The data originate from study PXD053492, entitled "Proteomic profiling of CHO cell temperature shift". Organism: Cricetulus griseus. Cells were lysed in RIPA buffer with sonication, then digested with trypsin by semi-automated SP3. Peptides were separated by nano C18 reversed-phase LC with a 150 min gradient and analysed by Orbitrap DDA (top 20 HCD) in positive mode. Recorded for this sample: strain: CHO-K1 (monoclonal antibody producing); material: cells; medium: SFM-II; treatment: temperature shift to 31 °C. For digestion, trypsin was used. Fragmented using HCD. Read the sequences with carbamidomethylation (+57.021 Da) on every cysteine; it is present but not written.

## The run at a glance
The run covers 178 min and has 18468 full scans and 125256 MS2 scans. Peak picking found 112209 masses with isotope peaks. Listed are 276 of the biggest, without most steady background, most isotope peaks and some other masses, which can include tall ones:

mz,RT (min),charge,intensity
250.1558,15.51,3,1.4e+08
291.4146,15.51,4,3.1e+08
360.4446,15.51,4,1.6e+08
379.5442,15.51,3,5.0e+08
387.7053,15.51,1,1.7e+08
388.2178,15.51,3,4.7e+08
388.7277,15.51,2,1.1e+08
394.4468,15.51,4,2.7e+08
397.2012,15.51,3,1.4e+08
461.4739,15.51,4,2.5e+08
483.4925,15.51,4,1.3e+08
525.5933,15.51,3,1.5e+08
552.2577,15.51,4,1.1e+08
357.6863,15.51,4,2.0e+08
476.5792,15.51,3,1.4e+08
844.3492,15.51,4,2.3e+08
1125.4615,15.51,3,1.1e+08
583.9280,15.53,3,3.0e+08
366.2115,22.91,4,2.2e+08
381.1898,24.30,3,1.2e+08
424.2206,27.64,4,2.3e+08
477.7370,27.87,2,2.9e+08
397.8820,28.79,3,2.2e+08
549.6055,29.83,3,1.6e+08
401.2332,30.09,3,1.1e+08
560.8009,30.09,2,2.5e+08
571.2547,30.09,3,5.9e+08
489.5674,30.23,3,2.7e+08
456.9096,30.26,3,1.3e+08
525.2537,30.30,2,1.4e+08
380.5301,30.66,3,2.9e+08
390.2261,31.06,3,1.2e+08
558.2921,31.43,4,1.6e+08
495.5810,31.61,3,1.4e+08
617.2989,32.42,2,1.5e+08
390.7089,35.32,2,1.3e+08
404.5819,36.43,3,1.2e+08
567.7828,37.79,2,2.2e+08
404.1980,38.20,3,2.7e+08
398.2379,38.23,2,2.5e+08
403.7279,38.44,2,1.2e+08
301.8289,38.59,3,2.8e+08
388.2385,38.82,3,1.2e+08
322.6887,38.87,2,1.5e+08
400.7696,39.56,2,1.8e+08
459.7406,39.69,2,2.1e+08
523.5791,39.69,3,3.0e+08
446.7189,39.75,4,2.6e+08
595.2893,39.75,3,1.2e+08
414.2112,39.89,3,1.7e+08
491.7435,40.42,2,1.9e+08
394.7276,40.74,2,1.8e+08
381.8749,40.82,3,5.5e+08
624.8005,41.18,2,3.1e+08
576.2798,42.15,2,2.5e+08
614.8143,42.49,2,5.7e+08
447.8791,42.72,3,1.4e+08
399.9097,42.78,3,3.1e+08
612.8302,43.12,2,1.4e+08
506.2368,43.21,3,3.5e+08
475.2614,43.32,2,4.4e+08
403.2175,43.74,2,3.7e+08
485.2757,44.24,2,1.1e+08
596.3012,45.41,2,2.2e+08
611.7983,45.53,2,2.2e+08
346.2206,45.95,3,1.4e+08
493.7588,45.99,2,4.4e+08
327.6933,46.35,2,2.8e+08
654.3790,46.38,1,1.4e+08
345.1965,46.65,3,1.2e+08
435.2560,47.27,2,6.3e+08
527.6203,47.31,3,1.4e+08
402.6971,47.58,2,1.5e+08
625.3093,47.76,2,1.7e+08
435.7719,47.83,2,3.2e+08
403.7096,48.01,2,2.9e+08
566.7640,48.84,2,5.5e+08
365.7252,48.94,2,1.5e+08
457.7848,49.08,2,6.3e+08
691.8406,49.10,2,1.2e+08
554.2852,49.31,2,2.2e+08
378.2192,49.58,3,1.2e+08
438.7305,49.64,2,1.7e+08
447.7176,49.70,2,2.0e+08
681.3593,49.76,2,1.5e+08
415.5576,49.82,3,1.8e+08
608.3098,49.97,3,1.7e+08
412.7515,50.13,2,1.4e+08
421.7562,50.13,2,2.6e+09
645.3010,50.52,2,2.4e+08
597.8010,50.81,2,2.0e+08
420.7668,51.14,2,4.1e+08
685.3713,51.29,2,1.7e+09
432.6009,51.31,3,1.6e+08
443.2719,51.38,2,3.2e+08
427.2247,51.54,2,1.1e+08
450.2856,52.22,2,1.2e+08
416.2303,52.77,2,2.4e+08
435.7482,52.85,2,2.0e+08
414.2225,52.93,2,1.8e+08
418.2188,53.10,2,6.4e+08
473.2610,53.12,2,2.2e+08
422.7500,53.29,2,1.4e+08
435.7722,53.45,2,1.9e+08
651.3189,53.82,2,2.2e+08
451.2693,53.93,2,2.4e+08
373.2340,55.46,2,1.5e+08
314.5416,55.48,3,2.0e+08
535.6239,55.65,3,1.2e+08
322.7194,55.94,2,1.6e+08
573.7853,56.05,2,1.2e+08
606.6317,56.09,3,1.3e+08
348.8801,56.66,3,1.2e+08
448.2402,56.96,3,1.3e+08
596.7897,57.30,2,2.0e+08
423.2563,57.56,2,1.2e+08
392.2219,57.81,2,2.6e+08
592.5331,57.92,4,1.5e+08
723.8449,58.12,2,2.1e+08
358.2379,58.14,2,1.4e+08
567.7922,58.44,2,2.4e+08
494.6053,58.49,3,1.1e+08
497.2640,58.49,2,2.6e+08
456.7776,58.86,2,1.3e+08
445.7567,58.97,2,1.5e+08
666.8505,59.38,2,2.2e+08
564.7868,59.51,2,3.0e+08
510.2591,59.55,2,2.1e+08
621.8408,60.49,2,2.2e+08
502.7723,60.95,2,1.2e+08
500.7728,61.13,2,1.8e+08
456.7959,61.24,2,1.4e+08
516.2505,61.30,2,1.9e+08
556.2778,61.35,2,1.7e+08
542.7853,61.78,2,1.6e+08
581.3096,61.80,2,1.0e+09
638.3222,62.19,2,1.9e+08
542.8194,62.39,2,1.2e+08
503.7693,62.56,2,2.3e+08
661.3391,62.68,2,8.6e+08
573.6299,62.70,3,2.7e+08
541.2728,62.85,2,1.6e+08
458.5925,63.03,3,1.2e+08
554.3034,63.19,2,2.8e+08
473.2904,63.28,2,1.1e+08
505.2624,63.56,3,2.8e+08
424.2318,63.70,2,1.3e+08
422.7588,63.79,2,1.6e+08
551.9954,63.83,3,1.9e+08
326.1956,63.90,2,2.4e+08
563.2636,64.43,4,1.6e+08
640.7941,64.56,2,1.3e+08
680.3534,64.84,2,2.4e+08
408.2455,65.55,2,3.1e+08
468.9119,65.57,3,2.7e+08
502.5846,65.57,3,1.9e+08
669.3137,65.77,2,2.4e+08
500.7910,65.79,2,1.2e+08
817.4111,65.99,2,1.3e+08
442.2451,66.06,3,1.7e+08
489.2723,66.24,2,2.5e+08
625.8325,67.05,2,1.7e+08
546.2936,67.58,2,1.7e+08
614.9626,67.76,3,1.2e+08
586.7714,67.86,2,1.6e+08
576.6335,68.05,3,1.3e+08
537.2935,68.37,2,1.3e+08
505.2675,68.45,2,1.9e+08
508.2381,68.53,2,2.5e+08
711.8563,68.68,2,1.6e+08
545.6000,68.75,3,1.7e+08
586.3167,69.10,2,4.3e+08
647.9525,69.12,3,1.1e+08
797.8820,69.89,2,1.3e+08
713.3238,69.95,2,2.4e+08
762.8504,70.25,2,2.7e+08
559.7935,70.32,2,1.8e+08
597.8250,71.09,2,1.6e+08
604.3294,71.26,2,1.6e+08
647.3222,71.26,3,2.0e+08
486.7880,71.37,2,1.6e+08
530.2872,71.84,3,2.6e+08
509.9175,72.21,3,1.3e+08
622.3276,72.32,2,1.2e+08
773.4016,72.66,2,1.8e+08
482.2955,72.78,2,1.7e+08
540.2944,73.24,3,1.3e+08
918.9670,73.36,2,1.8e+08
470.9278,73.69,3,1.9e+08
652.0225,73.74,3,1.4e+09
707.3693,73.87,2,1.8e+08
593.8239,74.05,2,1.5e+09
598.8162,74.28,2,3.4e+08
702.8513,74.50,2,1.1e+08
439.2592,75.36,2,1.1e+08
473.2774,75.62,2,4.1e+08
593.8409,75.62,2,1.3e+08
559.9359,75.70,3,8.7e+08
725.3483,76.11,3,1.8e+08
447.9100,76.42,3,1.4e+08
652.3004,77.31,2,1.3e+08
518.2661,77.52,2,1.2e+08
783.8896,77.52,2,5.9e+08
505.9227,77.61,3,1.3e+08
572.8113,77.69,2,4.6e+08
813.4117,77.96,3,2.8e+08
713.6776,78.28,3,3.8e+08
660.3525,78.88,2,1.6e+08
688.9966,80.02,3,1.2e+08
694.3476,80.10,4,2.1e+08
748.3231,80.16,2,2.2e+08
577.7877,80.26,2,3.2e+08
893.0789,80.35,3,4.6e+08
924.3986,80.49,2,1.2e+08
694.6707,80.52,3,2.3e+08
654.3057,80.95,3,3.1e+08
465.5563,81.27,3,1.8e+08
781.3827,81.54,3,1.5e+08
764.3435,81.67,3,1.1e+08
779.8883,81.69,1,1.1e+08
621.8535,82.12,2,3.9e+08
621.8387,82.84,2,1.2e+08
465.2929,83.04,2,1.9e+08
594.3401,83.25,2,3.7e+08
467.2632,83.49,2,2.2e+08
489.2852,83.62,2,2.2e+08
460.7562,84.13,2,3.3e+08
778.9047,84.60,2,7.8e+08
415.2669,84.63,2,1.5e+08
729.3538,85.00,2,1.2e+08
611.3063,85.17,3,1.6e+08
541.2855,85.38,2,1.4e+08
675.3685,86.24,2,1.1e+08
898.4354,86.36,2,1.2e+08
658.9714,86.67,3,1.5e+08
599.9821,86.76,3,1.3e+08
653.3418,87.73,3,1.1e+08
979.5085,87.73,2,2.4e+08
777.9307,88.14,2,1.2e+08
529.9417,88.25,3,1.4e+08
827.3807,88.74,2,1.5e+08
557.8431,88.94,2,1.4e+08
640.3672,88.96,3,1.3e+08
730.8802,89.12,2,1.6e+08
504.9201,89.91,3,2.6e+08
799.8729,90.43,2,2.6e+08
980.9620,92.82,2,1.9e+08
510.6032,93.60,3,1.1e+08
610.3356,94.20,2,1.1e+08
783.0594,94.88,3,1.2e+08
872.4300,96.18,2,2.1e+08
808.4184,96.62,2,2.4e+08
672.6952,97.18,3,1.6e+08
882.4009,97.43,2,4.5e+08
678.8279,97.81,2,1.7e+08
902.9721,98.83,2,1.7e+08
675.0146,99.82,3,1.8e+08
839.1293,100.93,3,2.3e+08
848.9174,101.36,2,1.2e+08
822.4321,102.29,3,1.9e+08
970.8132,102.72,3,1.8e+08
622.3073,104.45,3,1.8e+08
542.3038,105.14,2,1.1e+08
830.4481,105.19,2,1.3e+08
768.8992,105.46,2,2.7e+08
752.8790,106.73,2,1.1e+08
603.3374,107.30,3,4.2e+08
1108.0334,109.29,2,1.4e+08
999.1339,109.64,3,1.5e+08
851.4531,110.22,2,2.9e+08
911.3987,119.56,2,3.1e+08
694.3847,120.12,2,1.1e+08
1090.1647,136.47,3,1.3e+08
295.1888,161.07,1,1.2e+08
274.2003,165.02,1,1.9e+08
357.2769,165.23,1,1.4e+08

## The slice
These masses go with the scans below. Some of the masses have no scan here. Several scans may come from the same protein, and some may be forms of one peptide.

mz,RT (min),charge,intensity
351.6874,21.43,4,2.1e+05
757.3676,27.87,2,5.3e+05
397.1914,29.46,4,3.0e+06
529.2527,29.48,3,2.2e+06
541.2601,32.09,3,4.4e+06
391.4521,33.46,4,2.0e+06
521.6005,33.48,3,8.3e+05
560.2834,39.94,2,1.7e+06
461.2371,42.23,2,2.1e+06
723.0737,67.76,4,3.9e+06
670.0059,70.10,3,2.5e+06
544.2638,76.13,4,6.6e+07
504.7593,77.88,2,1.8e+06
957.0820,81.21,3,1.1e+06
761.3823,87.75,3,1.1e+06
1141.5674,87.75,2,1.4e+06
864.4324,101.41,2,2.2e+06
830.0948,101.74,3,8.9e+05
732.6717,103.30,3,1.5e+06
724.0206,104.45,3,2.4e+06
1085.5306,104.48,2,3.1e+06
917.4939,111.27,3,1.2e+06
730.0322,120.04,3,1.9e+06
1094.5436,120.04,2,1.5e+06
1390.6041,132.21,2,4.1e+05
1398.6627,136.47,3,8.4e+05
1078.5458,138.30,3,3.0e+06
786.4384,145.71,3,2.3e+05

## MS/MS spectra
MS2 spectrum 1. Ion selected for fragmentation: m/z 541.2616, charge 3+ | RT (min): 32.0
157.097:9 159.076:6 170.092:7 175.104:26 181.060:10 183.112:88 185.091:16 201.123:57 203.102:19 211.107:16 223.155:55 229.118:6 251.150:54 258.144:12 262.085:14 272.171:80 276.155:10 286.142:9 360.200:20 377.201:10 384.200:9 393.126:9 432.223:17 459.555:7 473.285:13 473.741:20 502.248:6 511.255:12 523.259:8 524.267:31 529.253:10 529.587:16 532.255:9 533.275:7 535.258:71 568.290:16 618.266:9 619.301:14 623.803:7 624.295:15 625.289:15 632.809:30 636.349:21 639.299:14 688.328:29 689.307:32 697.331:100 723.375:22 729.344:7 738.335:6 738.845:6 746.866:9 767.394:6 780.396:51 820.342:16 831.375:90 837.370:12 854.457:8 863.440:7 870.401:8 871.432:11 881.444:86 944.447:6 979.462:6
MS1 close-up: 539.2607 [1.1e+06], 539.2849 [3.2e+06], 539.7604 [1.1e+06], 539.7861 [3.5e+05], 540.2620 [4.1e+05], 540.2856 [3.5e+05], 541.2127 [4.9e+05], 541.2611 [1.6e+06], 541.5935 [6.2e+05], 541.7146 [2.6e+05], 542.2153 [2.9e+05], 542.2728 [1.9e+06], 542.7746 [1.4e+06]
Fragment matches:
201.123,a2
211.107,b2-H2O
229.118,b2
258.144,y2-H2O
276.155,y2
377.201,y3
384.200,y6^2
524.267,y4
535.258,precursor-H2O^3
568.290,y9^2
623.803,y10-H2O^2
624.295,y10-NH3^2
625.289,b5-H2O
632.809,y10^2
639.299,y5
688.328,y11-H2O^2
697.331,y11^2
738.335,b12^2
746.866,y12^2
767.394,y6
837.370,b7-H2O
979.462,y8
Matches: {"EVEERPDKDFTEK": "99%"}
Protein: a variant or close relative of Leucine-rich repeat flightless-interacting protein 1 isoform X16 (Lrrfip1, A0A9J7K4B1)
Likely interfering peptide: NM[Oxidation]MAACDPR (2+), giving b2 262.085, y2 272.171, b3 393.126, y5 618.266, y6 689.307, y7 820.342

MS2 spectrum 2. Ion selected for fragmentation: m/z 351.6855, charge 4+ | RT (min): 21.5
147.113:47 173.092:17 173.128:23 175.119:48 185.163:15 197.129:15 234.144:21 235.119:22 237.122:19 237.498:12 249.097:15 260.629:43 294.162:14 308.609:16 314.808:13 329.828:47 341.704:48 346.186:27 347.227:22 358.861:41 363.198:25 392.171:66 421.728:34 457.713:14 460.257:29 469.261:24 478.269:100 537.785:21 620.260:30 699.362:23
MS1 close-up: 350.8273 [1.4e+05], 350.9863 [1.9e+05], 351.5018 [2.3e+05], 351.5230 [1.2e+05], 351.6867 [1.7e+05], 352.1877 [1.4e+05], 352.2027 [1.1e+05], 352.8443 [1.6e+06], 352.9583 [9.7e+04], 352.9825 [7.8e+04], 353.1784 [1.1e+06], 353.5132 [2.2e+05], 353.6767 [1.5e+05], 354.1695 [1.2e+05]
Fragment matches: no assignments
Matches: unassigned

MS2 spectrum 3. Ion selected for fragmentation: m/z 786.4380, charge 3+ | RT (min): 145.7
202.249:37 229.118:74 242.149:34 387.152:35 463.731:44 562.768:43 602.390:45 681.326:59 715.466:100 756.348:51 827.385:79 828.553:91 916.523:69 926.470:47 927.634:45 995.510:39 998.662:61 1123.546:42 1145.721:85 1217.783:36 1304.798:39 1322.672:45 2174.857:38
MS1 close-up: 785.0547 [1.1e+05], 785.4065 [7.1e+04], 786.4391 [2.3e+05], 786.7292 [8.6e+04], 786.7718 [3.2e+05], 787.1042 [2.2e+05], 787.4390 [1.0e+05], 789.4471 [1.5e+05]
Fragment matches:
229.118,b2
242.149,QL internal
387.152,EADA internal
602.390,y5
715.466,y6
756.348,b8
827.385,b9
828.553,y7
926.470,b10
927.634,y8
998.662,y9
1123.546,b12-H2O
1145.721,y10
Matches: {"VEADAAQAAVQSAFAVLLTQLIK": "90%"}
Protein: Cyclin dependent kinase 13 (A0A8C2MQN1)

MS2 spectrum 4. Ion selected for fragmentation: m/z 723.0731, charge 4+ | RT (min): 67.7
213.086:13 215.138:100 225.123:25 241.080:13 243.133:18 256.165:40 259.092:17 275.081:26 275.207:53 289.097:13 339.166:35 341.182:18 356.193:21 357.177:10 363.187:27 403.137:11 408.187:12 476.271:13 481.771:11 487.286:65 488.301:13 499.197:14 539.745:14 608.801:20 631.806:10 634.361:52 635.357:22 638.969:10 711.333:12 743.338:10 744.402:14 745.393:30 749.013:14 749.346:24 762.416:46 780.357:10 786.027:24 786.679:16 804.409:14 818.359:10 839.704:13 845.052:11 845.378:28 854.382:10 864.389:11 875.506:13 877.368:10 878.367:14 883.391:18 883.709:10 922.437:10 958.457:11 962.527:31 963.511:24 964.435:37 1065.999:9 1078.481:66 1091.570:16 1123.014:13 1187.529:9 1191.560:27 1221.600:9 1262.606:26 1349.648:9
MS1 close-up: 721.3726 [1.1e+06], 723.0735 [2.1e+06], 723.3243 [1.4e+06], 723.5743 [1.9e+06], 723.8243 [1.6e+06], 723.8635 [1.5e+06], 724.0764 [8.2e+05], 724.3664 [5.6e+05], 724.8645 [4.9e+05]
Fragment matches:
213.086,PD internal
215.138,a2
225.123,b2-H2O
241.080,EE-H2O internal
243.133,b2
259.092,EE internal
275.081,NC internal
275.207,y2
289.097,CQ internal
339.166,b3-H2O
341.182,PDK internal
357.177,b3
403.137,NCQ internal
481.771,y8^2
487.286,y4
499.197,b4-H2O
634.361,y5
638.969,y16^3
744.402,y6-H2O
745.393,y6-NH3
749.013,y19^3
749.346,y19^3 13C
762.416,y6
845.052,y21^3
875.506,y7
922.437,y15^2
962.527,y8
1065.999,y18^2
1091.570,y9
1123.014,y19^2
1349.648,y11
Matches: {"ELNCQNTDAHDLEEEESIQFPDKK": "99%"}
Protein: Leucine-rich repeat flightless-interacting protein 1 isoform X16 (Lrrfip1, A0A9J7K4B1)
Likely interfering peptide: ALALNCDNVISEK (2+), giving b3 256.165, y3 363.187, y4 476.271, y7 804.409, y8 964.435, y9 1078.481, y10 1191.560, y11 1262.606

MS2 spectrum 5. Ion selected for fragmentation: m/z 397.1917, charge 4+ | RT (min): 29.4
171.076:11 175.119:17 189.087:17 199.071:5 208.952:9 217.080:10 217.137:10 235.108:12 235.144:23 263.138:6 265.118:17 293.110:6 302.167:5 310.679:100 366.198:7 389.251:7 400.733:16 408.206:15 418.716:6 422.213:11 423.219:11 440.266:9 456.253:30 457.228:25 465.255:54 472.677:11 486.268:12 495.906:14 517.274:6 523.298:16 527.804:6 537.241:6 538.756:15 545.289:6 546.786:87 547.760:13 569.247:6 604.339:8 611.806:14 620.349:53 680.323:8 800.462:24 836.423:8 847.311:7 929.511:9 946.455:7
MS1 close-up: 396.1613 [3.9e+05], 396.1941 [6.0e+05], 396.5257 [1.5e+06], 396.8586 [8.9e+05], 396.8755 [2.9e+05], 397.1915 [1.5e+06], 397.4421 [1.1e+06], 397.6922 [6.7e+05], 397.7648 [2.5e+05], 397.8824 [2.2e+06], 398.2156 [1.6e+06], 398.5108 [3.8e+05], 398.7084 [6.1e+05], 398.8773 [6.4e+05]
Fragment matches:
175.119,y1
189.087,a2
199.071,b2-H2O
217.080,b2
302.167,y5-NH3^2
310.679,y5^2
366.198,y6-H2O^2
408.206,y10^3
418.716,y7^2
457.228,y11^3
523.298,y4
538.756,y9-H2O^2
547.760,y9^2
611.806,y10^2
620.349,y5
836.423,y7
Matches: {"TDFKEESEPGYKR": "99%"}
Protein: Glutamine--tRNA ligase (H671_4g13282, A0A061I7C5)

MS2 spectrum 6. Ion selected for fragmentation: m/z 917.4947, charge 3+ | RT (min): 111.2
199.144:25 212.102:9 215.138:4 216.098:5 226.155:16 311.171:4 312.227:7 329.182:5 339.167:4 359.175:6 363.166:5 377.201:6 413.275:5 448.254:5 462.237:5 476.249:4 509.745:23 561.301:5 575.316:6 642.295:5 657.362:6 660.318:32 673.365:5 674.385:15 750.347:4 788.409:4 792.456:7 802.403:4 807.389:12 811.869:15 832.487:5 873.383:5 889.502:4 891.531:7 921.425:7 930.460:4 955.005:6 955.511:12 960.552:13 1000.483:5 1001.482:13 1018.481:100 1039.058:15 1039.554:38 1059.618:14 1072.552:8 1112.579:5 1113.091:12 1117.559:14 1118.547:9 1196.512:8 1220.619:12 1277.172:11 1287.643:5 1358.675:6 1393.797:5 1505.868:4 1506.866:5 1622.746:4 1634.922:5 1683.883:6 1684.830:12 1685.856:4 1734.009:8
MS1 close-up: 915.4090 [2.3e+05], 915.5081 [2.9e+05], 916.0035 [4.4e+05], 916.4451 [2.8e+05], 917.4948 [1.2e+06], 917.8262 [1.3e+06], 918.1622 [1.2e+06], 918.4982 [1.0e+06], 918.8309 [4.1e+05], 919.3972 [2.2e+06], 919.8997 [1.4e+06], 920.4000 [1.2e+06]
Fragment matches:
199.144,b2
212.102,PN internal
215.138,IT internal
216.098,TN internal
226.155,PK internal
311.171,VPN internal
312.227,b3
329.182,ITN internal
363.166,TNF internal
377.201,y3
413.275,b4
476.249,ITNF internal
509.745,y9^2
657.362,b6-NH3
660.318,y6
674.385,b6
807.389,y7
921.425,y8
955.005,y17^2
955.511,y17^2 13C
1000.483,y9-H2O
1018.481,y9
1039.058,y19^2
1039.554,y19^2 13C
1112.579,y20^2
1113.091,y20^2 13C
1117.559,y10
1358.675,y12
1505.868,b14
1506.866,b14 13C
Matches: {"VVITNFPAPKPLDIQVPNFPADETK": "99%"}
Protein: Glutamine--tRNA ligase (H671_4g13282, A0A061I7C5)

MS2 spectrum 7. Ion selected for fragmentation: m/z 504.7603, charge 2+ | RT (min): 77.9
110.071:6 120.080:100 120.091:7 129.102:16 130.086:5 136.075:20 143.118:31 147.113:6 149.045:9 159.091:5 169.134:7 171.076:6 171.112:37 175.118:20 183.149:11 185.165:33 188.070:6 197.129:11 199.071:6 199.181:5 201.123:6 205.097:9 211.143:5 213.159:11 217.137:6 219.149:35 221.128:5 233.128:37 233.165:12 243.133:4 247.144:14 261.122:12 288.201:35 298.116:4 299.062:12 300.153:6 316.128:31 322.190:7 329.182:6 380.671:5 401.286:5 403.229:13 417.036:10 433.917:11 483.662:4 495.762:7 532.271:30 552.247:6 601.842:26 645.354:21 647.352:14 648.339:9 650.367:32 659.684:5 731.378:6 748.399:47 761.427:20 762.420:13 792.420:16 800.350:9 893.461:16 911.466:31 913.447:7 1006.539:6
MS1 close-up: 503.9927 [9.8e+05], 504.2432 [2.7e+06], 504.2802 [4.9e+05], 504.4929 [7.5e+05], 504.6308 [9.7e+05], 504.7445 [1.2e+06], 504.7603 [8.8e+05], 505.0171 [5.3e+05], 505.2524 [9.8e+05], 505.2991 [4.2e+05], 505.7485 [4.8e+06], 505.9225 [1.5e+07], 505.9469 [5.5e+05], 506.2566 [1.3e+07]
Fragment matches:
136.075,immonium Y
175.118,y1
233.128,a2
261.122,b2
288.201,y2
401.286,y3
647.352,y5
731.378,y6-NH3
748.399,y6
911.466,y7
Matches: {"PYTMDLLR": "99%"}
Protein: Glutamine--tRNA ligase (H671_4g13282, A0A061I7C5)

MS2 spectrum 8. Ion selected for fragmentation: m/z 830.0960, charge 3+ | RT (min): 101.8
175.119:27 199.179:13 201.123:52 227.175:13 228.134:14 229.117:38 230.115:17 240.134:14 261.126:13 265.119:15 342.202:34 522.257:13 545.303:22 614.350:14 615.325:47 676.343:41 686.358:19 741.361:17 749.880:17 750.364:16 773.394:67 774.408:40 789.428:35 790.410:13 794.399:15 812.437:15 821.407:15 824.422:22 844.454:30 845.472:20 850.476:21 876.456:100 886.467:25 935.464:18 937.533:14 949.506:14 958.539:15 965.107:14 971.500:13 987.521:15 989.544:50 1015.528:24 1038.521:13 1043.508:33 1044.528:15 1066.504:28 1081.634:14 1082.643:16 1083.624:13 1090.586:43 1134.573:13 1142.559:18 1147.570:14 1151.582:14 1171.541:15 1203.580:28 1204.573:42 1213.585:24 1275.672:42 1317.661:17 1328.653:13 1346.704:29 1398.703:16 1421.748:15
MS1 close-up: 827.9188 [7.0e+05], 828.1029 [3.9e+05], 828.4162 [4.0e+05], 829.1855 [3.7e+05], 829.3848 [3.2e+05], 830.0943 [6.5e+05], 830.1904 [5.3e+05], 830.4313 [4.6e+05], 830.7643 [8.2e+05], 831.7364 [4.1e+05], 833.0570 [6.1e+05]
Fragment matches:
175.119,y1
228.134,VAG internal
522.257,b10^2
545.303,y4
614.350,b6
676.343,y5
741.361,b15-H2O^2
750.364,b15^2
789.428,y6
824.422,precursor-NH3^3
876.456,y7
987.521,y18^2
989.544,y8
1043.508,b10
1090.586,y9
1142.559,b11
1213.585,b12
1275.672,y11
1346.704,y12
1398.703,b14
Matches: {"TAKDVVENGEVAGQTLSLMEQLR": "99%"}
Protein: Glutamine--tRNA ligase (H671_4g13282, A0A061I7C5)

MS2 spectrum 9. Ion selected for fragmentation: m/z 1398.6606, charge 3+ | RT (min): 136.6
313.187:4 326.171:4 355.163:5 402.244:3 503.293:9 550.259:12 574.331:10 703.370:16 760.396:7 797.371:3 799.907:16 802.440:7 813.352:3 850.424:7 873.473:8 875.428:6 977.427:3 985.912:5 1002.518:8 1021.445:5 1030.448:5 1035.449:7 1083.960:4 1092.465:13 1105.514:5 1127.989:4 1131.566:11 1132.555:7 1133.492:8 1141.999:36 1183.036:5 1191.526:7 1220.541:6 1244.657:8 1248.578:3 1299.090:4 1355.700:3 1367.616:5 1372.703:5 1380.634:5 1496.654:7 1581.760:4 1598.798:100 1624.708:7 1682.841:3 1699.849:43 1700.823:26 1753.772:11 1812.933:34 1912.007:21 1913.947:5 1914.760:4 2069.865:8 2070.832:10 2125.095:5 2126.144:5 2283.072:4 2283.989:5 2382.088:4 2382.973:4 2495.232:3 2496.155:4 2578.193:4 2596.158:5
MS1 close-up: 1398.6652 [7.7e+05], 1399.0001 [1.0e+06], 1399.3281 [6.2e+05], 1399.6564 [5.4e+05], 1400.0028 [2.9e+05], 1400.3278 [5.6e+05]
Fragment matches:
313.187,VNV internal
326.171,PLD internal
355.163,PEQ internal
402.244,y3
503.293,y4
550.259,b5
574.331,y5
703.370,y6
760.396,b7
799.907,y14^2
802.440,y7
850.424,y15^2
873.473,y8
875.428,b8
985.912,b17^2
1002.518,y9
1035.449,b18^2
1083.960,b19-NH3^2
1092.465,b19^2
1105.514,b10
1131.566,y10
1133.492,b20-NH3^2
1141.999,b20^2
1183.036,b21-NH3^2
1191.526,b21^2
1220.541,b11
1244.657,y11
1355.700,y12-NH3
1367.616,b12
1372.703,y12
1496.654,b13
1581.760,y14-NH3
1598.798,y14
1624.708,b14
1682.841,y15-NH3
1699.849,y15
1753.772,b15
1812.933,y16
1912.007,y17
2069.865,b18
2125.095,y19
2382.088,b21
2578.193,b23-H2O
2596.158,b23
Matches: {"SHPLDPIDTEDFEQECGVNVVLTPEQIEEAVEATINR": "99%"}
Protein: Glutamine--tRNA ligase (H671_4g13282, A0A061I7C5)

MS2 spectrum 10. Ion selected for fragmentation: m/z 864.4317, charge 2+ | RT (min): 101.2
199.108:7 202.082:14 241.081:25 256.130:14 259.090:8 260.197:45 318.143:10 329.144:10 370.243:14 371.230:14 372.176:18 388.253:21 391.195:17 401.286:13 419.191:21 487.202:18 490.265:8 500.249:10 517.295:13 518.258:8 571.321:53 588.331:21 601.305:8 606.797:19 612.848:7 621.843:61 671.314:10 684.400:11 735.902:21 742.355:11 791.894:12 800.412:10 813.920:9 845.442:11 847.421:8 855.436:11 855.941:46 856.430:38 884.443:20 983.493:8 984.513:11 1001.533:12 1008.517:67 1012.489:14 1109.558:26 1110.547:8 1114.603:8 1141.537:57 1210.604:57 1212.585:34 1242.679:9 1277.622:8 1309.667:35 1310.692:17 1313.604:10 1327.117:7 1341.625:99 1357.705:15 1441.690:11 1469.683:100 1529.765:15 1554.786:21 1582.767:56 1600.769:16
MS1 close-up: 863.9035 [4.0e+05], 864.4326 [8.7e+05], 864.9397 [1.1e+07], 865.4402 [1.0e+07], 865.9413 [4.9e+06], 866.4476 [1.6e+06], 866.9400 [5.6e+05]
Fragment matches:
199.108,b2
256.130,b3
318.143,PGY internal
391.195,a4
401.286,y3
419.191,b4
490.265,a5
500.249,b5-H2O
518.258,b5
601.305,b6-H2O
813.920,y14^2
855.436,precursor-H2O^2
855.941,precursor-NH3^2
1008.517,y8
1109.558,y9
1210.604,y10
1309.667,y11
1529.765,y13
Matches: {"TPGYVTTPYTMDLLR": "99%"}
Protein: Glutamine--tRNA ligase (H671_4g13282, A0A061I7C5)

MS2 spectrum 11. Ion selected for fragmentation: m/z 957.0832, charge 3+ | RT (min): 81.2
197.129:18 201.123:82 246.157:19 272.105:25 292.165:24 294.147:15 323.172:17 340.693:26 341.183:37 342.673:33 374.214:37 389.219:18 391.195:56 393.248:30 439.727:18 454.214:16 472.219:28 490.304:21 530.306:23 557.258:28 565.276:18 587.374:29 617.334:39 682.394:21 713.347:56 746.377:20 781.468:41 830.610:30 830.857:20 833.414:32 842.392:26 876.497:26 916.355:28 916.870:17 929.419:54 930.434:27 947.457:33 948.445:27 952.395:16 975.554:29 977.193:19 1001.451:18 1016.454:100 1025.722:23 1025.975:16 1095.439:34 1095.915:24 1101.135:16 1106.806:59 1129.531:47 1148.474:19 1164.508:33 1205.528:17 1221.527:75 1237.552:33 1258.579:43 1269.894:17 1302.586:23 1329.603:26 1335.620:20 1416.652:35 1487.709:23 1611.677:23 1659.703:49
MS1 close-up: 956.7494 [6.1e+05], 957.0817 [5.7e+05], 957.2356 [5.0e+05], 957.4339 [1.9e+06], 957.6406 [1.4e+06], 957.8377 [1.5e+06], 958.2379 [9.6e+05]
Fragment matches:
246.157,y2
374.214,y3
530.306,y5
617.334,y6
746.377,y7
833.414,y8
930.434,y9-NH3
947.457,y9
1164.508,y11
1221.527,y12
Matches: {"AIDGCSIDNSDLSGELGGCNSESGVQAR picked at isotope +1": "90%"}
Protein: Leucine-rich repeat flightless-interacting protein 1 isoform X16 (Lrrfip1, A0A9J7K4B1)

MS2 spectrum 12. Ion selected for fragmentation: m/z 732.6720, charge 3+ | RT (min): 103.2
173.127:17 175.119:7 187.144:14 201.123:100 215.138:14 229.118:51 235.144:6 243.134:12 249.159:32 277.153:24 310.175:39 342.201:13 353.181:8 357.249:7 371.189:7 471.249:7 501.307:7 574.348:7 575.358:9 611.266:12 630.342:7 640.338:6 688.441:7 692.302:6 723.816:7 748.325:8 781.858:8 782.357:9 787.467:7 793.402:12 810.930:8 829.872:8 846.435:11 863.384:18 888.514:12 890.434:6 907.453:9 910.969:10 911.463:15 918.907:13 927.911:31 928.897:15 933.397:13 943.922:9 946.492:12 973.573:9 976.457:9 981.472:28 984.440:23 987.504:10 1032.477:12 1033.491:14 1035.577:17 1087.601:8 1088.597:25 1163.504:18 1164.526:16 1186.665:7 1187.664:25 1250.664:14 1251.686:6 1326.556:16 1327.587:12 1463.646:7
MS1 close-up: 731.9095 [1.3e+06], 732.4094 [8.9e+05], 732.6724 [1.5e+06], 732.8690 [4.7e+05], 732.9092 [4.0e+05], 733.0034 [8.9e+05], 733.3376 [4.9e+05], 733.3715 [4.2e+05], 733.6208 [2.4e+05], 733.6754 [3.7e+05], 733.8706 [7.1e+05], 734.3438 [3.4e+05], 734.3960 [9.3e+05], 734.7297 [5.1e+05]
Fragment matches:
201.123,a2
215.138,IE-CO internal
229.118,b2
243.134,IE internal
310.175,y2
342.201,b3
471.249,b4
611.266,y5
723.816,y12-NH3^2
748.325,y6
781.858,y13^2
782.357,y13^2 13C
863.384,y14^2
918.907,y15-H2O^2
927.911,y15^2
933.397,y8
943.922,b16^2
984.440,y16^2
1032.477,y9
1033.491,b8
1163.504,y10
1164.526,b9
1326.556,y11
1463.646,y12
Matches: {"DLIEYVHYMVANHGEDYK": "99%"}
Protein: Nucleolar protein 16 (Nop16, G3H196)

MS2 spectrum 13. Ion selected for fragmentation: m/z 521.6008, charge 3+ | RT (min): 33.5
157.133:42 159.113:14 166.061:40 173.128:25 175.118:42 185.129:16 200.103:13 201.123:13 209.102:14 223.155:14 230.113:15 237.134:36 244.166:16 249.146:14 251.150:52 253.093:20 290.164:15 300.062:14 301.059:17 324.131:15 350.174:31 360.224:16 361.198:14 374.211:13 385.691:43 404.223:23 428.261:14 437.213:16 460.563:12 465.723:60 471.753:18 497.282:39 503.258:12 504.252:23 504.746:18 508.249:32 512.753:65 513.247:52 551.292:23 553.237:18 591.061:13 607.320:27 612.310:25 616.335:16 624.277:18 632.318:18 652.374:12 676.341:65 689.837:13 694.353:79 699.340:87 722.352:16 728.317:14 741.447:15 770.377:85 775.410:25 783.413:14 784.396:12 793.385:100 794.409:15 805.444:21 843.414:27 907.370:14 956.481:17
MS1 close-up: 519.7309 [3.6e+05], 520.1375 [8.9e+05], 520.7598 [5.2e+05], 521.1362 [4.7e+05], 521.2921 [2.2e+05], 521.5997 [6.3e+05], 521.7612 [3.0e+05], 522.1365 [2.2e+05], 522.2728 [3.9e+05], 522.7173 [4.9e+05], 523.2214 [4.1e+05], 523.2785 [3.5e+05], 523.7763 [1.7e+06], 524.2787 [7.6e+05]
Fragment matches:
157.133,a2
185.129,b2
249.146,y4^2
324.131,DHA internal
350.174,y6^2
360.224,y3
385.691,y7^2
437.213,b4
497.282,y4
508.249,b5
607.320,b6
612.310,y5
632.318,y12^2
676.341,b7-H2O
689.837,y13^2
694.353,b7
699.340,y6
770.377,y7
775.410,b8-H2O
956.481,y9
Matches: {"ALDHAVSVASDHNVK": "99%"}
Protein: LOW QUALITY PROTEIN: PAX3- and PAX7-binding protein 1 isoform X2 (Paxbp1, A0A9J7JI55)

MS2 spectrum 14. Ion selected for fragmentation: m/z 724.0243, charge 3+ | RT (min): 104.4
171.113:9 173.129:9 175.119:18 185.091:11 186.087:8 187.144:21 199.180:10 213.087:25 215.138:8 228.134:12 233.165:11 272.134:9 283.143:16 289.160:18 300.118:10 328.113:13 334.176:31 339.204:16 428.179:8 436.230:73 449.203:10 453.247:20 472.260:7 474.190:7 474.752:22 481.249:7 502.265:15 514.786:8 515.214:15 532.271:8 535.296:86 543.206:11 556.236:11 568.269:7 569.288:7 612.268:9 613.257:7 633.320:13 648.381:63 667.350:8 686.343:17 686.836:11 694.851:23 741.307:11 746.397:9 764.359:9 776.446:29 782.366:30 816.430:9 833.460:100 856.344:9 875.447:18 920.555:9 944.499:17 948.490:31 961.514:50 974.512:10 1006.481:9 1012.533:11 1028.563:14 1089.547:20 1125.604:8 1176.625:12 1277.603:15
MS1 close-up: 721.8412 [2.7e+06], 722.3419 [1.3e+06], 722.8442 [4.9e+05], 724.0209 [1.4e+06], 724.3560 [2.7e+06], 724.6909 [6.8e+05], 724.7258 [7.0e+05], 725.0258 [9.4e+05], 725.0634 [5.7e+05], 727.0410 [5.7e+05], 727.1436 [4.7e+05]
Fragment matches:
171.113,b2
175.119,y1
185.091,DP-CO internal
186.087,QG internal
213.087,DP internal
272.134,y2-NH3
289.160,y2
300.118,PDS internal
328.113,DPD internal
334.176,b3
428.179,PDSQ internal
436.230,y3
449.203,FSVD internal
453.247,a4
481.249,b4
535.296,y4
556.236,PDSQQ internal
568.269,b5
613.257,PDSQQG internal
648.381,y5
667.350,b6
686.343,y12-NH3^2
694.851,y12^2
764.359,b7-H2O
776.446,y6
782.366,b7
816.430,y7-NH3
833.460,y7
944.499,y8-NH3
961.514,y8
1176.625,y10
Matches: {"LGYFSVDPDSQQGQLVFNR": "99%"}
Protein: Glutamine--tRNA ligase (H671_4g13282, A0A061I7C5)

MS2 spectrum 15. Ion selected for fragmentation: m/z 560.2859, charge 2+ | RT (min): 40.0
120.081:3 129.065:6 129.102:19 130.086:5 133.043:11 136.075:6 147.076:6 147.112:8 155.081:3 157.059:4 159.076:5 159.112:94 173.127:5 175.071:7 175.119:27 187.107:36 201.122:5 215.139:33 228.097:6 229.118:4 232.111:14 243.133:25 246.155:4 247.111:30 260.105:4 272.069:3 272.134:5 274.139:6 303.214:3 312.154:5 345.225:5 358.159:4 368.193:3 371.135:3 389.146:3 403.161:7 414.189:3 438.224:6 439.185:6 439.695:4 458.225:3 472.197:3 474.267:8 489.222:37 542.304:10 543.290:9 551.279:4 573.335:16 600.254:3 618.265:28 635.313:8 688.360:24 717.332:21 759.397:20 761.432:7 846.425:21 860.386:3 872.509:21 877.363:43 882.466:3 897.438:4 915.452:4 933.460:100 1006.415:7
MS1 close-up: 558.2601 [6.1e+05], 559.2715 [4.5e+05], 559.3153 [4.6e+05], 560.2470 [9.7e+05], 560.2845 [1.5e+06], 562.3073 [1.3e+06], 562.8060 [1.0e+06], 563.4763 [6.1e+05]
Fragment matches:
147.076,SS-CO internal
157.059,SS-H2O internal
159.076,SA internal
159.112,a2
175.071,SS internal
175.119,y1
187.107,b2
201.122,VE-CO internal
229.118,VE internal
246.155,y2
274.139,b3
345.225,y3
458.225,y9-H2O^2
474.267,y4
551.279,precursor-H2O^2
573.335,y5
688.360,y6
759.397,y7
846.425,y8
915.452,y9-H2O
933.460,y9
Matches: {"SVSSADVEVAR": "99%"}
Protein: BAR/IMD domain-containing adapter protein 2 (BAIAP2, Q60437)

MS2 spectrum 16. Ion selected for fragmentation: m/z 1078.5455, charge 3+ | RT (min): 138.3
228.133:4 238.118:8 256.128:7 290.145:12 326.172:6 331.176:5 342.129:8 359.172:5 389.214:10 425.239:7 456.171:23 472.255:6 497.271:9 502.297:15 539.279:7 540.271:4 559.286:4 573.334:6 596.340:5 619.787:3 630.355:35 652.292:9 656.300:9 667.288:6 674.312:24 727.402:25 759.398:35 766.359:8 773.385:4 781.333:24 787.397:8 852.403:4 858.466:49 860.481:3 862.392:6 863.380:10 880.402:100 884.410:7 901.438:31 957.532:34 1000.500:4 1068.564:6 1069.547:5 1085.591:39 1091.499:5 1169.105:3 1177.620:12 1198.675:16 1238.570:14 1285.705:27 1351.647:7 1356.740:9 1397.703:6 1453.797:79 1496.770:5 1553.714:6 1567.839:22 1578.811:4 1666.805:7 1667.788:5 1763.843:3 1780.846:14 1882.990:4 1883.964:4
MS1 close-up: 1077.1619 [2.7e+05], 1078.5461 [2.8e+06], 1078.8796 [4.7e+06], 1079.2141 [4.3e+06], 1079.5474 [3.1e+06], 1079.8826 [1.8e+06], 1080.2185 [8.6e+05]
Fragment matches:
228.133,LN internal
238.118,PAS-H2O internal
256.128,PAS internal
290.145,y2
326.172,PVE internal
342.129,PED internal
359.172,PGGF internal
389.214,y3
425.239,PVEV internal
456.171,b4
472.255,PGGFL internal
497.271,PASLQ internal
502.297,y4
559.286,PGGFLS internal
573.334,y5
596.340,PASLQV internal
630.355,y6
652.292,b6
667.288,PEDPVE internal
727.402,y14^2
759.398,y7
781.333,b7
852.403,a8
858.466,y8
862.392,b8-H2O
863.380,b8-NH3
880.402,b8
957.532,y9
1068.564,y10-NH3
1085.591,y10
1091.499,b11
1169.105,y23-NH3^2
1177.620,y23^2
1198.675,y11
1238.570,b12
1285.705,y12
1351.647,b13
1356.740,y13
1453.797,y14
1553.714,b15
1567.839,y15
1666.805,b16
1780.846,b17
1882.990,y18
Matches: {"NPEDPVEVPGGFLSDLNPASLQVVEGALVDR": "99%"}
Protein: Glutamine--tRNA ligase (H671_4g13282, A0A061I7C5)

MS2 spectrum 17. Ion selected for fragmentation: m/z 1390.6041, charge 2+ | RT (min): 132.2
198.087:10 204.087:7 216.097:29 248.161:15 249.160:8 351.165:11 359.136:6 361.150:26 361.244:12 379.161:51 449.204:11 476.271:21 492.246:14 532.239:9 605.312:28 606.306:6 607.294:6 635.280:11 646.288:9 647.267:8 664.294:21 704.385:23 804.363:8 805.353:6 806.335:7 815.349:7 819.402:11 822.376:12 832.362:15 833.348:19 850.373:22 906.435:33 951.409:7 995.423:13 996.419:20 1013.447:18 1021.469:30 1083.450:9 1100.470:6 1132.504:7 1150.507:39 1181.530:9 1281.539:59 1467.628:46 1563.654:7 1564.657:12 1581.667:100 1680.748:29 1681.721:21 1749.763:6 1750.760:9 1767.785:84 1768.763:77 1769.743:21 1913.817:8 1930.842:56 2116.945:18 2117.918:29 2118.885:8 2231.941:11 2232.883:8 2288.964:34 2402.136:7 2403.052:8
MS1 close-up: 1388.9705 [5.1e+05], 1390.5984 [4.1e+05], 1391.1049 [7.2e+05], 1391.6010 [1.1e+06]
Fragment matches:
198.087,b2-H2O
216.097,b2
248.161,y2
351.165,a3
359.136,GDW internal
361.150,b3-H2O
361.244,y3
379.161,b3
449.204,YLGD internal
476.271,y4
492.246,b4
532.239,b5-NH3
605.312,y5
646.288,b6-H2O
647.267,b6-NH3
664.294,b6
704.385,y6
819.402,y7
822.376,a7
832.362,b7-H2O
833.348,b7-NH3
850.373,b7
906.435,y8
995.423,b8-H2O
996.419,b8-NH3
1013.447,b8
1021.469,y9
1083.450,b9-NH3
1100.470,b9
1132.504,y10-H2O
1150.507,y10
1181.530,b10-H2O
1281.539,y11
1467.628,y12
1563.654,y13-H2O
1564.657,y13-NH3
1581.667,y13
1680.748,y14
1749.763,y15-H2O
1750.760,y15-NH3
1767.785,y15
1913.817,y16-NH3
1930.842,y16
2116.945,y17
2231.941,y18
2288.964,y19
Matches: {"NTYLGDWYSVNWMEDSDVEDLTK": "99%"}
Protein: Legumain (Lgmn, G3I1H5)

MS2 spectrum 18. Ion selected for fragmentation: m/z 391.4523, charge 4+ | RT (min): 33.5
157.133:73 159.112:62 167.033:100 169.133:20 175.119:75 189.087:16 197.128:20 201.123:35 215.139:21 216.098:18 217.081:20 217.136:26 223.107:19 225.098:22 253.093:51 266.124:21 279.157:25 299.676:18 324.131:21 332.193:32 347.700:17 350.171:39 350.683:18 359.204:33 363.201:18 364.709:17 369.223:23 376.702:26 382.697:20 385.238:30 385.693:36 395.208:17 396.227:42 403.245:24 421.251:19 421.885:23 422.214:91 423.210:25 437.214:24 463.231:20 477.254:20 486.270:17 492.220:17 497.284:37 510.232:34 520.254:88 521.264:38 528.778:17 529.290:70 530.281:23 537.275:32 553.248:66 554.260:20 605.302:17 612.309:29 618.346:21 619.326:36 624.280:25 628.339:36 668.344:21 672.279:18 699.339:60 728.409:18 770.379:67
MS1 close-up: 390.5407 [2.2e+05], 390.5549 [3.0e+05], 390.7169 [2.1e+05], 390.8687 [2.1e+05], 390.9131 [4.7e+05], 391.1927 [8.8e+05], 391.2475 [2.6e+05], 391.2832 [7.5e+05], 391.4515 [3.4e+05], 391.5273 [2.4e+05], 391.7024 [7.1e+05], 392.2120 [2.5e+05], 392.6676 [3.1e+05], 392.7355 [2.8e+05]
Same neutral mass as scan 13, in a different charge state and at about the same time. Shared peaks include that scan's b4, y4, y5, y6, y6^2, y7 and y7^2.
Fragment matches:
157.133,a2
350.171,y6^2
385.693,y7^2
421.885,y12^3
437.214,b4
497.284,y4
612.309,y5
699.339,y6
770.379,y7
Matches: {"ALDHAVSVASDHNVK": "90%"}
Protein: LOW QUALITY PROTEIN: PAX3- and PAX7-binding protein 1 isoform X2 (Paxbp1, A0A9J7JI55)

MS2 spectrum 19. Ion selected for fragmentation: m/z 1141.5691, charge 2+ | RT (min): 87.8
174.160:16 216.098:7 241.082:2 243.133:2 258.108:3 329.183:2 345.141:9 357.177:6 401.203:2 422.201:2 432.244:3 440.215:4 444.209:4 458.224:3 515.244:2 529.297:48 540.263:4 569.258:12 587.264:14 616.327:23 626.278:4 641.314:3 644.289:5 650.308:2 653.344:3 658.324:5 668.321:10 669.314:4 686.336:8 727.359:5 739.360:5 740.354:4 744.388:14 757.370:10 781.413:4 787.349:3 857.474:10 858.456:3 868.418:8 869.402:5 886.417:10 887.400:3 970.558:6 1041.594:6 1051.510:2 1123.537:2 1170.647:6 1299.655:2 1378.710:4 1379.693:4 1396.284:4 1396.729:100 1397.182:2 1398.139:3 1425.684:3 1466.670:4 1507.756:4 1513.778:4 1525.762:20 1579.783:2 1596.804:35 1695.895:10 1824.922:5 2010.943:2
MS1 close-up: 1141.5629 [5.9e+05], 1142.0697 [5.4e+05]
Fragment matches:
216.098,SQ internal
243.133,b2
258.108,QE internal
329.183,LSQ internal
345.141,SQE internal
357.177,QEV internal
432.244,y4
440.215,b4-H2O
444.209,SQEV internal
458.224,b4
529.297,y5
540.263,PEEAL internal
569.258,b5-H2O
587.264,b5
616.327,y6
668.321,b6-H2O
669.314,b6-NH3
686.336,b6
727.359,y7-NH3
739.360,b7-H2O
740.354,b7-NH3
744.388,y7
757.370,b7
857.474,y8
868.418,b8-H2O
869.402,b8-NH3
886.417,b8
970.558,y9
1041.594,y10
1170.647,y11
1378.710,y13-H2O
1379.693,y13-NH3
1396.729,y13
1425.684,b13
1507.756,y14-H2O
1525.762,y14
1579.783,y15-NH3
1596.804,y15
1695.895,y16
1824.922,y17
Matches: {"ELSQEVAEPEEALIQSPPTSK": "99%"}
Protein: Leucine-rich repeat flightless-interacting protein 1 isoform X16 (Lrrfip1, A0A9J7K4B1)

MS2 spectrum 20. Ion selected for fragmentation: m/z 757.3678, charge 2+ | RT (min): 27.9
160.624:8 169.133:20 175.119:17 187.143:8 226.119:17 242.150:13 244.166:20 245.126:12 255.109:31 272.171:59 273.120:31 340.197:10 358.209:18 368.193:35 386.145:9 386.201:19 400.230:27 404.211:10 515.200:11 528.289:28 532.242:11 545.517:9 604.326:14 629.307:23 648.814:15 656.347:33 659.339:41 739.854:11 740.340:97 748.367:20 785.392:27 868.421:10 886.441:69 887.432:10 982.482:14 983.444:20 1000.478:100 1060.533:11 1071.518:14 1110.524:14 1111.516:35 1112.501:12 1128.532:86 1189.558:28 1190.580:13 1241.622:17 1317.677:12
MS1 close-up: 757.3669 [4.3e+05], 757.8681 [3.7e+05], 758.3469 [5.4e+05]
Fragment matches:
175.119,y1
226.119,QP internal
242.150,LQ internal
245.126,a4
255.109,b4-H2O
272.171,y2
273.120,b4
358.209,a5
368.193,b5-H2O
386.201,b5
400.230,y3
528.289,y4
656.347,y5
748.367,precursor-H2O^2
785.392,y6
868.421,y7-H2O
886.441,y7
983.444,y8-NH3
1000.478,y8
1110.524,y9-H2O
1111.516,y9-NH3
1128.532,y9
1241.622,y10
Matches: {"GGGTLQNTEQQQPR": "99%"}
Protein: Leucine-rich repeat flightless-interacting protein 1 isoform X16 (Lrrfip1, A0A9J7K4B1)

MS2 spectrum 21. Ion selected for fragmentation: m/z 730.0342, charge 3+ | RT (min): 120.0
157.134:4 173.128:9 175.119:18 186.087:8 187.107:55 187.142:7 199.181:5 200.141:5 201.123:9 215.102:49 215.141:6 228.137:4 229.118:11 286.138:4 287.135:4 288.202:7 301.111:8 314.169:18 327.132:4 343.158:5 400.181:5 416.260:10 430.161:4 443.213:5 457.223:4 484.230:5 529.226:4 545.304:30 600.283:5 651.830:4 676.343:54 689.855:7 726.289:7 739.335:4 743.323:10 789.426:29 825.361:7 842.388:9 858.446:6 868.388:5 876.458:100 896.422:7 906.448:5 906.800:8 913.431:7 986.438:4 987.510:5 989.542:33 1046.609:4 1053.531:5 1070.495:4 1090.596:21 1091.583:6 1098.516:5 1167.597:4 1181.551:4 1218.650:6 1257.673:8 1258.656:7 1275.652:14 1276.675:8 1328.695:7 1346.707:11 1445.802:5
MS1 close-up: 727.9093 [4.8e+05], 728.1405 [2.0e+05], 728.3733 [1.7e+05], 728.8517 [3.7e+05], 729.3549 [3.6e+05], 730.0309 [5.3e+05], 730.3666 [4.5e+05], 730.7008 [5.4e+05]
Relative to scan 8, the neutral mass is about 300.19 Da lighter. The peaks in common include that scan's y4, y5, y6, y7, y8, y9, y12 and y18^2. Shifted by that mass: that scan's b6 to 314.169 (b3 here), b10 to 743.323 (b7 here), b11 to 842.388 (b8 here), b14 to 1098.516 (b11 here).
Fragment matches:
173.128,LS-CO internal
175.119,y1
186.087,GQ internal
187.107,a2
187.142,TL-CO internal
201.123,LS internal
215.102,b2
215.141,TL internal
229.118,VE internal
286.138,GEV internal
287.135,GQT internal
288.202,y2
301.111,ENG internal
314.169,b3
343.158,VEN internal
400.181,VENG internal
416.260,y3
443.213,b4
545.304,y4
676.343,y5
726.289,b7-NH3
743.323,b7
789.426,y6
825.361,b8-NH3
842.388,b8
858.446,y7-H2O
876.458,y7
913.431,b9
987.510,y18^2
989.542,y8
1090.596,y9
1098.516,b11
1181.551,b12-H2O
1218.650,y10
1257.673,y11-H2O
1258.656,y11-NH3
1328.695,y12-H2O
1346.707,y12
Matches: {"DVVENGEVAGQTLSLMEQLR": "99%"}
Protein: Glutamine--tRNA ligase (H671_4g13282, A0A061I7C5)

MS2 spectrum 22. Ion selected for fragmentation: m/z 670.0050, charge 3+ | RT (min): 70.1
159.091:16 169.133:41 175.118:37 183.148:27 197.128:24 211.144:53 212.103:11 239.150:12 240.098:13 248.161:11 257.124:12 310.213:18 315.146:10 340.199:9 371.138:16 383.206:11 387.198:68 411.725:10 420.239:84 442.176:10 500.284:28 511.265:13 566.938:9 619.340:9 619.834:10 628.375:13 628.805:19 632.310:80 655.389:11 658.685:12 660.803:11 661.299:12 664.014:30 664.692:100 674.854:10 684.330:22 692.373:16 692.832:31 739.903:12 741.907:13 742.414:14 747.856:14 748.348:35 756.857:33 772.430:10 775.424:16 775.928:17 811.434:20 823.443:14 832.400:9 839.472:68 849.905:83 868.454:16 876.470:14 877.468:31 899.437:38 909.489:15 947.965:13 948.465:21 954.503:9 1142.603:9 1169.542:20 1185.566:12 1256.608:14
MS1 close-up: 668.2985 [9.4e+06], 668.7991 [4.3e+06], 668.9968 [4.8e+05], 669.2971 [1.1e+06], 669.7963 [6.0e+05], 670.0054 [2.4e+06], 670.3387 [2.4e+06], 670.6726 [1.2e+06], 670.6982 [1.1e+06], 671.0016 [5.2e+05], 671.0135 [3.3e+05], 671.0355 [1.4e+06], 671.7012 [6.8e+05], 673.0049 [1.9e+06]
Fragment matches:
159.091,immonium W
169.133,PV-CO internal
175.118,y1
183.148,a2
197.128,PV internal
211.144,b2
212.103,PN internal
257.124,QQ internal
310.213,b3
315.146,WQ internal
340.199,PNK internal
383.206,PVW internal
387.198,y3
411.725,y7-NH3^2
420.239,y7^2
500.284,y4
511.265,PVWQ internal
566.938,y14^3
628.375,y5
628.805,y11^2
632.310,y16^3
692.832,y12^2
742.414,y6
747.856,y13-H2O^2
748.348,y13-NH3^2
756.857,y13^2
823.443,b7
839.472,y7
849.905,y14^2
899.437,y15^2
947.965,y16^2
948.465,y16^2 13C
954.503,y8
1169.542,b10
1185.566,y10
1256.608,y11
Matches: {"LPVWQQACADPNKIPDR": "99%"}
Protein: BAR/IMD domain-containing adapter protein 2 (BAIAP2, Q60437)

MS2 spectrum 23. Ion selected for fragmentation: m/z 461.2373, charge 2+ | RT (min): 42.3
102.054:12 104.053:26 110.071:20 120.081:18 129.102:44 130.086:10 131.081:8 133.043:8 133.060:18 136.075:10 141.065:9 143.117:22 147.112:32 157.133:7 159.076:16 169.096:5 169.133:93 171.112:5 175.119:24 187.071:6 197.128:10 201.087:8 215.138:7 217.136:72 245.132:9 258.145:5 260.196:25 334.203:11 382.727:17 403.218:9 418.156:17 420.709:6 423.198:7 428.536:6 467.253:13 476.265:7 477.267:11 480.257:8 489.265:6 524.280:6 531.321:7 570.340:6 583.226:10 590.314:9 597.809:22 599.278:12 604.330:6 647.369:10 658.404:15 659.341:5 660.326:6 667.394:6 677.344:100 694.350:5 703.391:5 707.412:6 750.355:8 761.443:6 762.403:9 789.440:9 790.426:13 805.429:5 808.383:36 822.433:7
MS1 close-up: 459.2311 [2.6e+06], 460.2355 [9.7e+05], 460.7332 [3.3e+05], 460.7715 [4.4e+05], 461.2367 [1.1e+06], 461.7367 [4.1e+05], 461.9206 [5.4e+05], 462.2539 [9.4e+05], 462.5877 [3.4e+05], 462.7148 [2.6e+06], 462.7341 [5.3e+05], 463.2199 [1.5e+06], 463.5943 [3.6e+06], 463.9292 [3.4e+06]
Fragment matches:
104.053,immonium M
129.102,y1-H2O
130.086,y1-NH3
147.112,y1
217.136,a2
245.132,b2
260.196,y2
418.156,STND internal
489.265,y4
590.314,y5
677.344,y6
808.383,y7
Matches: {"LMSTNDLK": "99%"}
Protein: Legumain (Lgmn, G3I1H5)

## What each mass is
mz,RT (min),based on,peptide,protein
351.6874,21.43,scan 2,no label,-
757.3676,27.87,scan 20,GGGTLQNTEQQQPR,Lrrfip1
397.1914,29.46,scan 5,TDFKEESEPGYKR,Glutamine--tRNA ligase (A0A061I7C5)
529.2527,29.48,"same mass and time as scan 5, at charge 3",TDFKEESEPGYKR,Glutamine--tRNA ligase (A0A061I7C5)
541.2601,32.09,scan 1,EVEERPDKDFTEK,a variant or close relative of Lrrfip1
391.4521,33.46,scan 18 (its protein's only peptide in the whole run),ALDHAVSVASDHNVK,Paxbp1 (rests on one peptide)
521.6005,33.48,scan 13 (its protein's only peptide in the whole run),ALDHAVSVASDHNVK,Paxbp1 (rests on one peptide)
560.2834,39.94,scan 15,SVSSADVEVAR,BAIAP2
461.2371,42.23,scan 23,LMSTNDLK,Lgmn
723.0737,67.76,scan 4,ELNCQNTDAHDLEEEESIQFPDKK,Lrrfip1
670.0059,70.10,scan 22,LPVWQQACADPNKIPDR,BAIAP2
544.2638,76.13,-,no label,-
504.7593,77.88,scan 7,PYTMDLLR,Glutamine--tRNA ligase (A0A061I7C5)
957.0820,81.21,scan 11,AIDGCSIDNSDLSGELGGCNSESGVQAR picked at isotope +1,Lrrfip1
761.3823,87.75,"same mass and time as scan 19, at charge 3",ELSQEVAEPEEALIQSPPTSK,Lrrfip1
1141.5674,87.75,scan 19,ELSQEVAEPEEALIQSPPTSK,Lrrfip1
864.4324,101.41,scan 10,TPGYVTTPYTMDLLR,Glutamine--tRNA ligase (A0A061I7C5)
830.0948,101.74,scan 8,TAKDVVENGEVAGQTLSLMEQLR,Glutamine--tRNA ligase (A0A061I7C5)
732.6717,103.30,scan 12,DLIEYVHYMVANHGEDYK,Nop16
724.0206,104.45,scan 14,LGYFSVDPDSQQGQLVFNR,Glutamine--tRNA ligase (A0A061I7C5)
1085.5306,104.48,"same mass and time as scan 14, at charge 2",LGYFSVDPDSQQGQLVFNR,Glutamine--tRNA ligase (A0A061I7C5)
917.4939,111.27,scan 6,VVITNFPAPKPLDIQVPNFPADETK,Glutamine--tRNA ligase (A0A061I7C5)
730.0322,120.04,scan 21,DVVENGEVAGQTLSLMEQLR,Glutamine--tRNA ligase (A0A061I7C5)
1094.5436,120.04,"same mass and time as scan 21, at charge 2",DVVENGEVAGQTLSLMEQLR,Glutamine--tRNA ligase (A0A061I7C5)
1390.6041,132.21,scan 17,NTYLGDWYSVNWMEDSDVEDLTK,Lgmn
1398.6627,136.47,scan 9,SHPLDPIDTEDFEQECGVNVVLTPEQIEEAVEATINR,Glutamine--tRNA ligase (A0A061I7C5)
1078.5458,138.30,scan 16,NPEDPVEVPGGFLSDLNPASLQVVEGALVDR,Glutamine--tRNA ligase (A0A061I7C5)
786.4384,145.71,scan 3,VEADAAQAAVQSAFAVLLTQLIK,Cyclin dependent kinase 13 (A0A8C2MQN1)

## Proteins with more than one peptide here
- Scans 1, 4, 11, 19 and 20: 5 peptides of Leucine-rich repeat flightless-interacting protein 1 isoform X16 (Lrrfip1, A0A9J7K4B1) or of its close relatives.
- Scans 5, 6, 7, 8, 9, 10, 14, 16 and 21: 9 peptides of Glutamine--tRNA ligase (H671_4g13282, A0A061I7C5). These scans cover residues 115-151, 222-244, 259-273, 610-634, 650-662, 733-763 and 779-797 of its 808 residues.
- Scans 15 and 22: 2 peptides of BAR/IMD domain-containing adapter protein 2 (BAIAP2, Q60437). These scans cover residues 223-239 and 510-520 of its 521 residues.
- Scans 17 and 23: 2 peptides of Legumain (Lgmn, G3I1H5). These scans cover residues 231-253 and 324-331 of its 438 residues.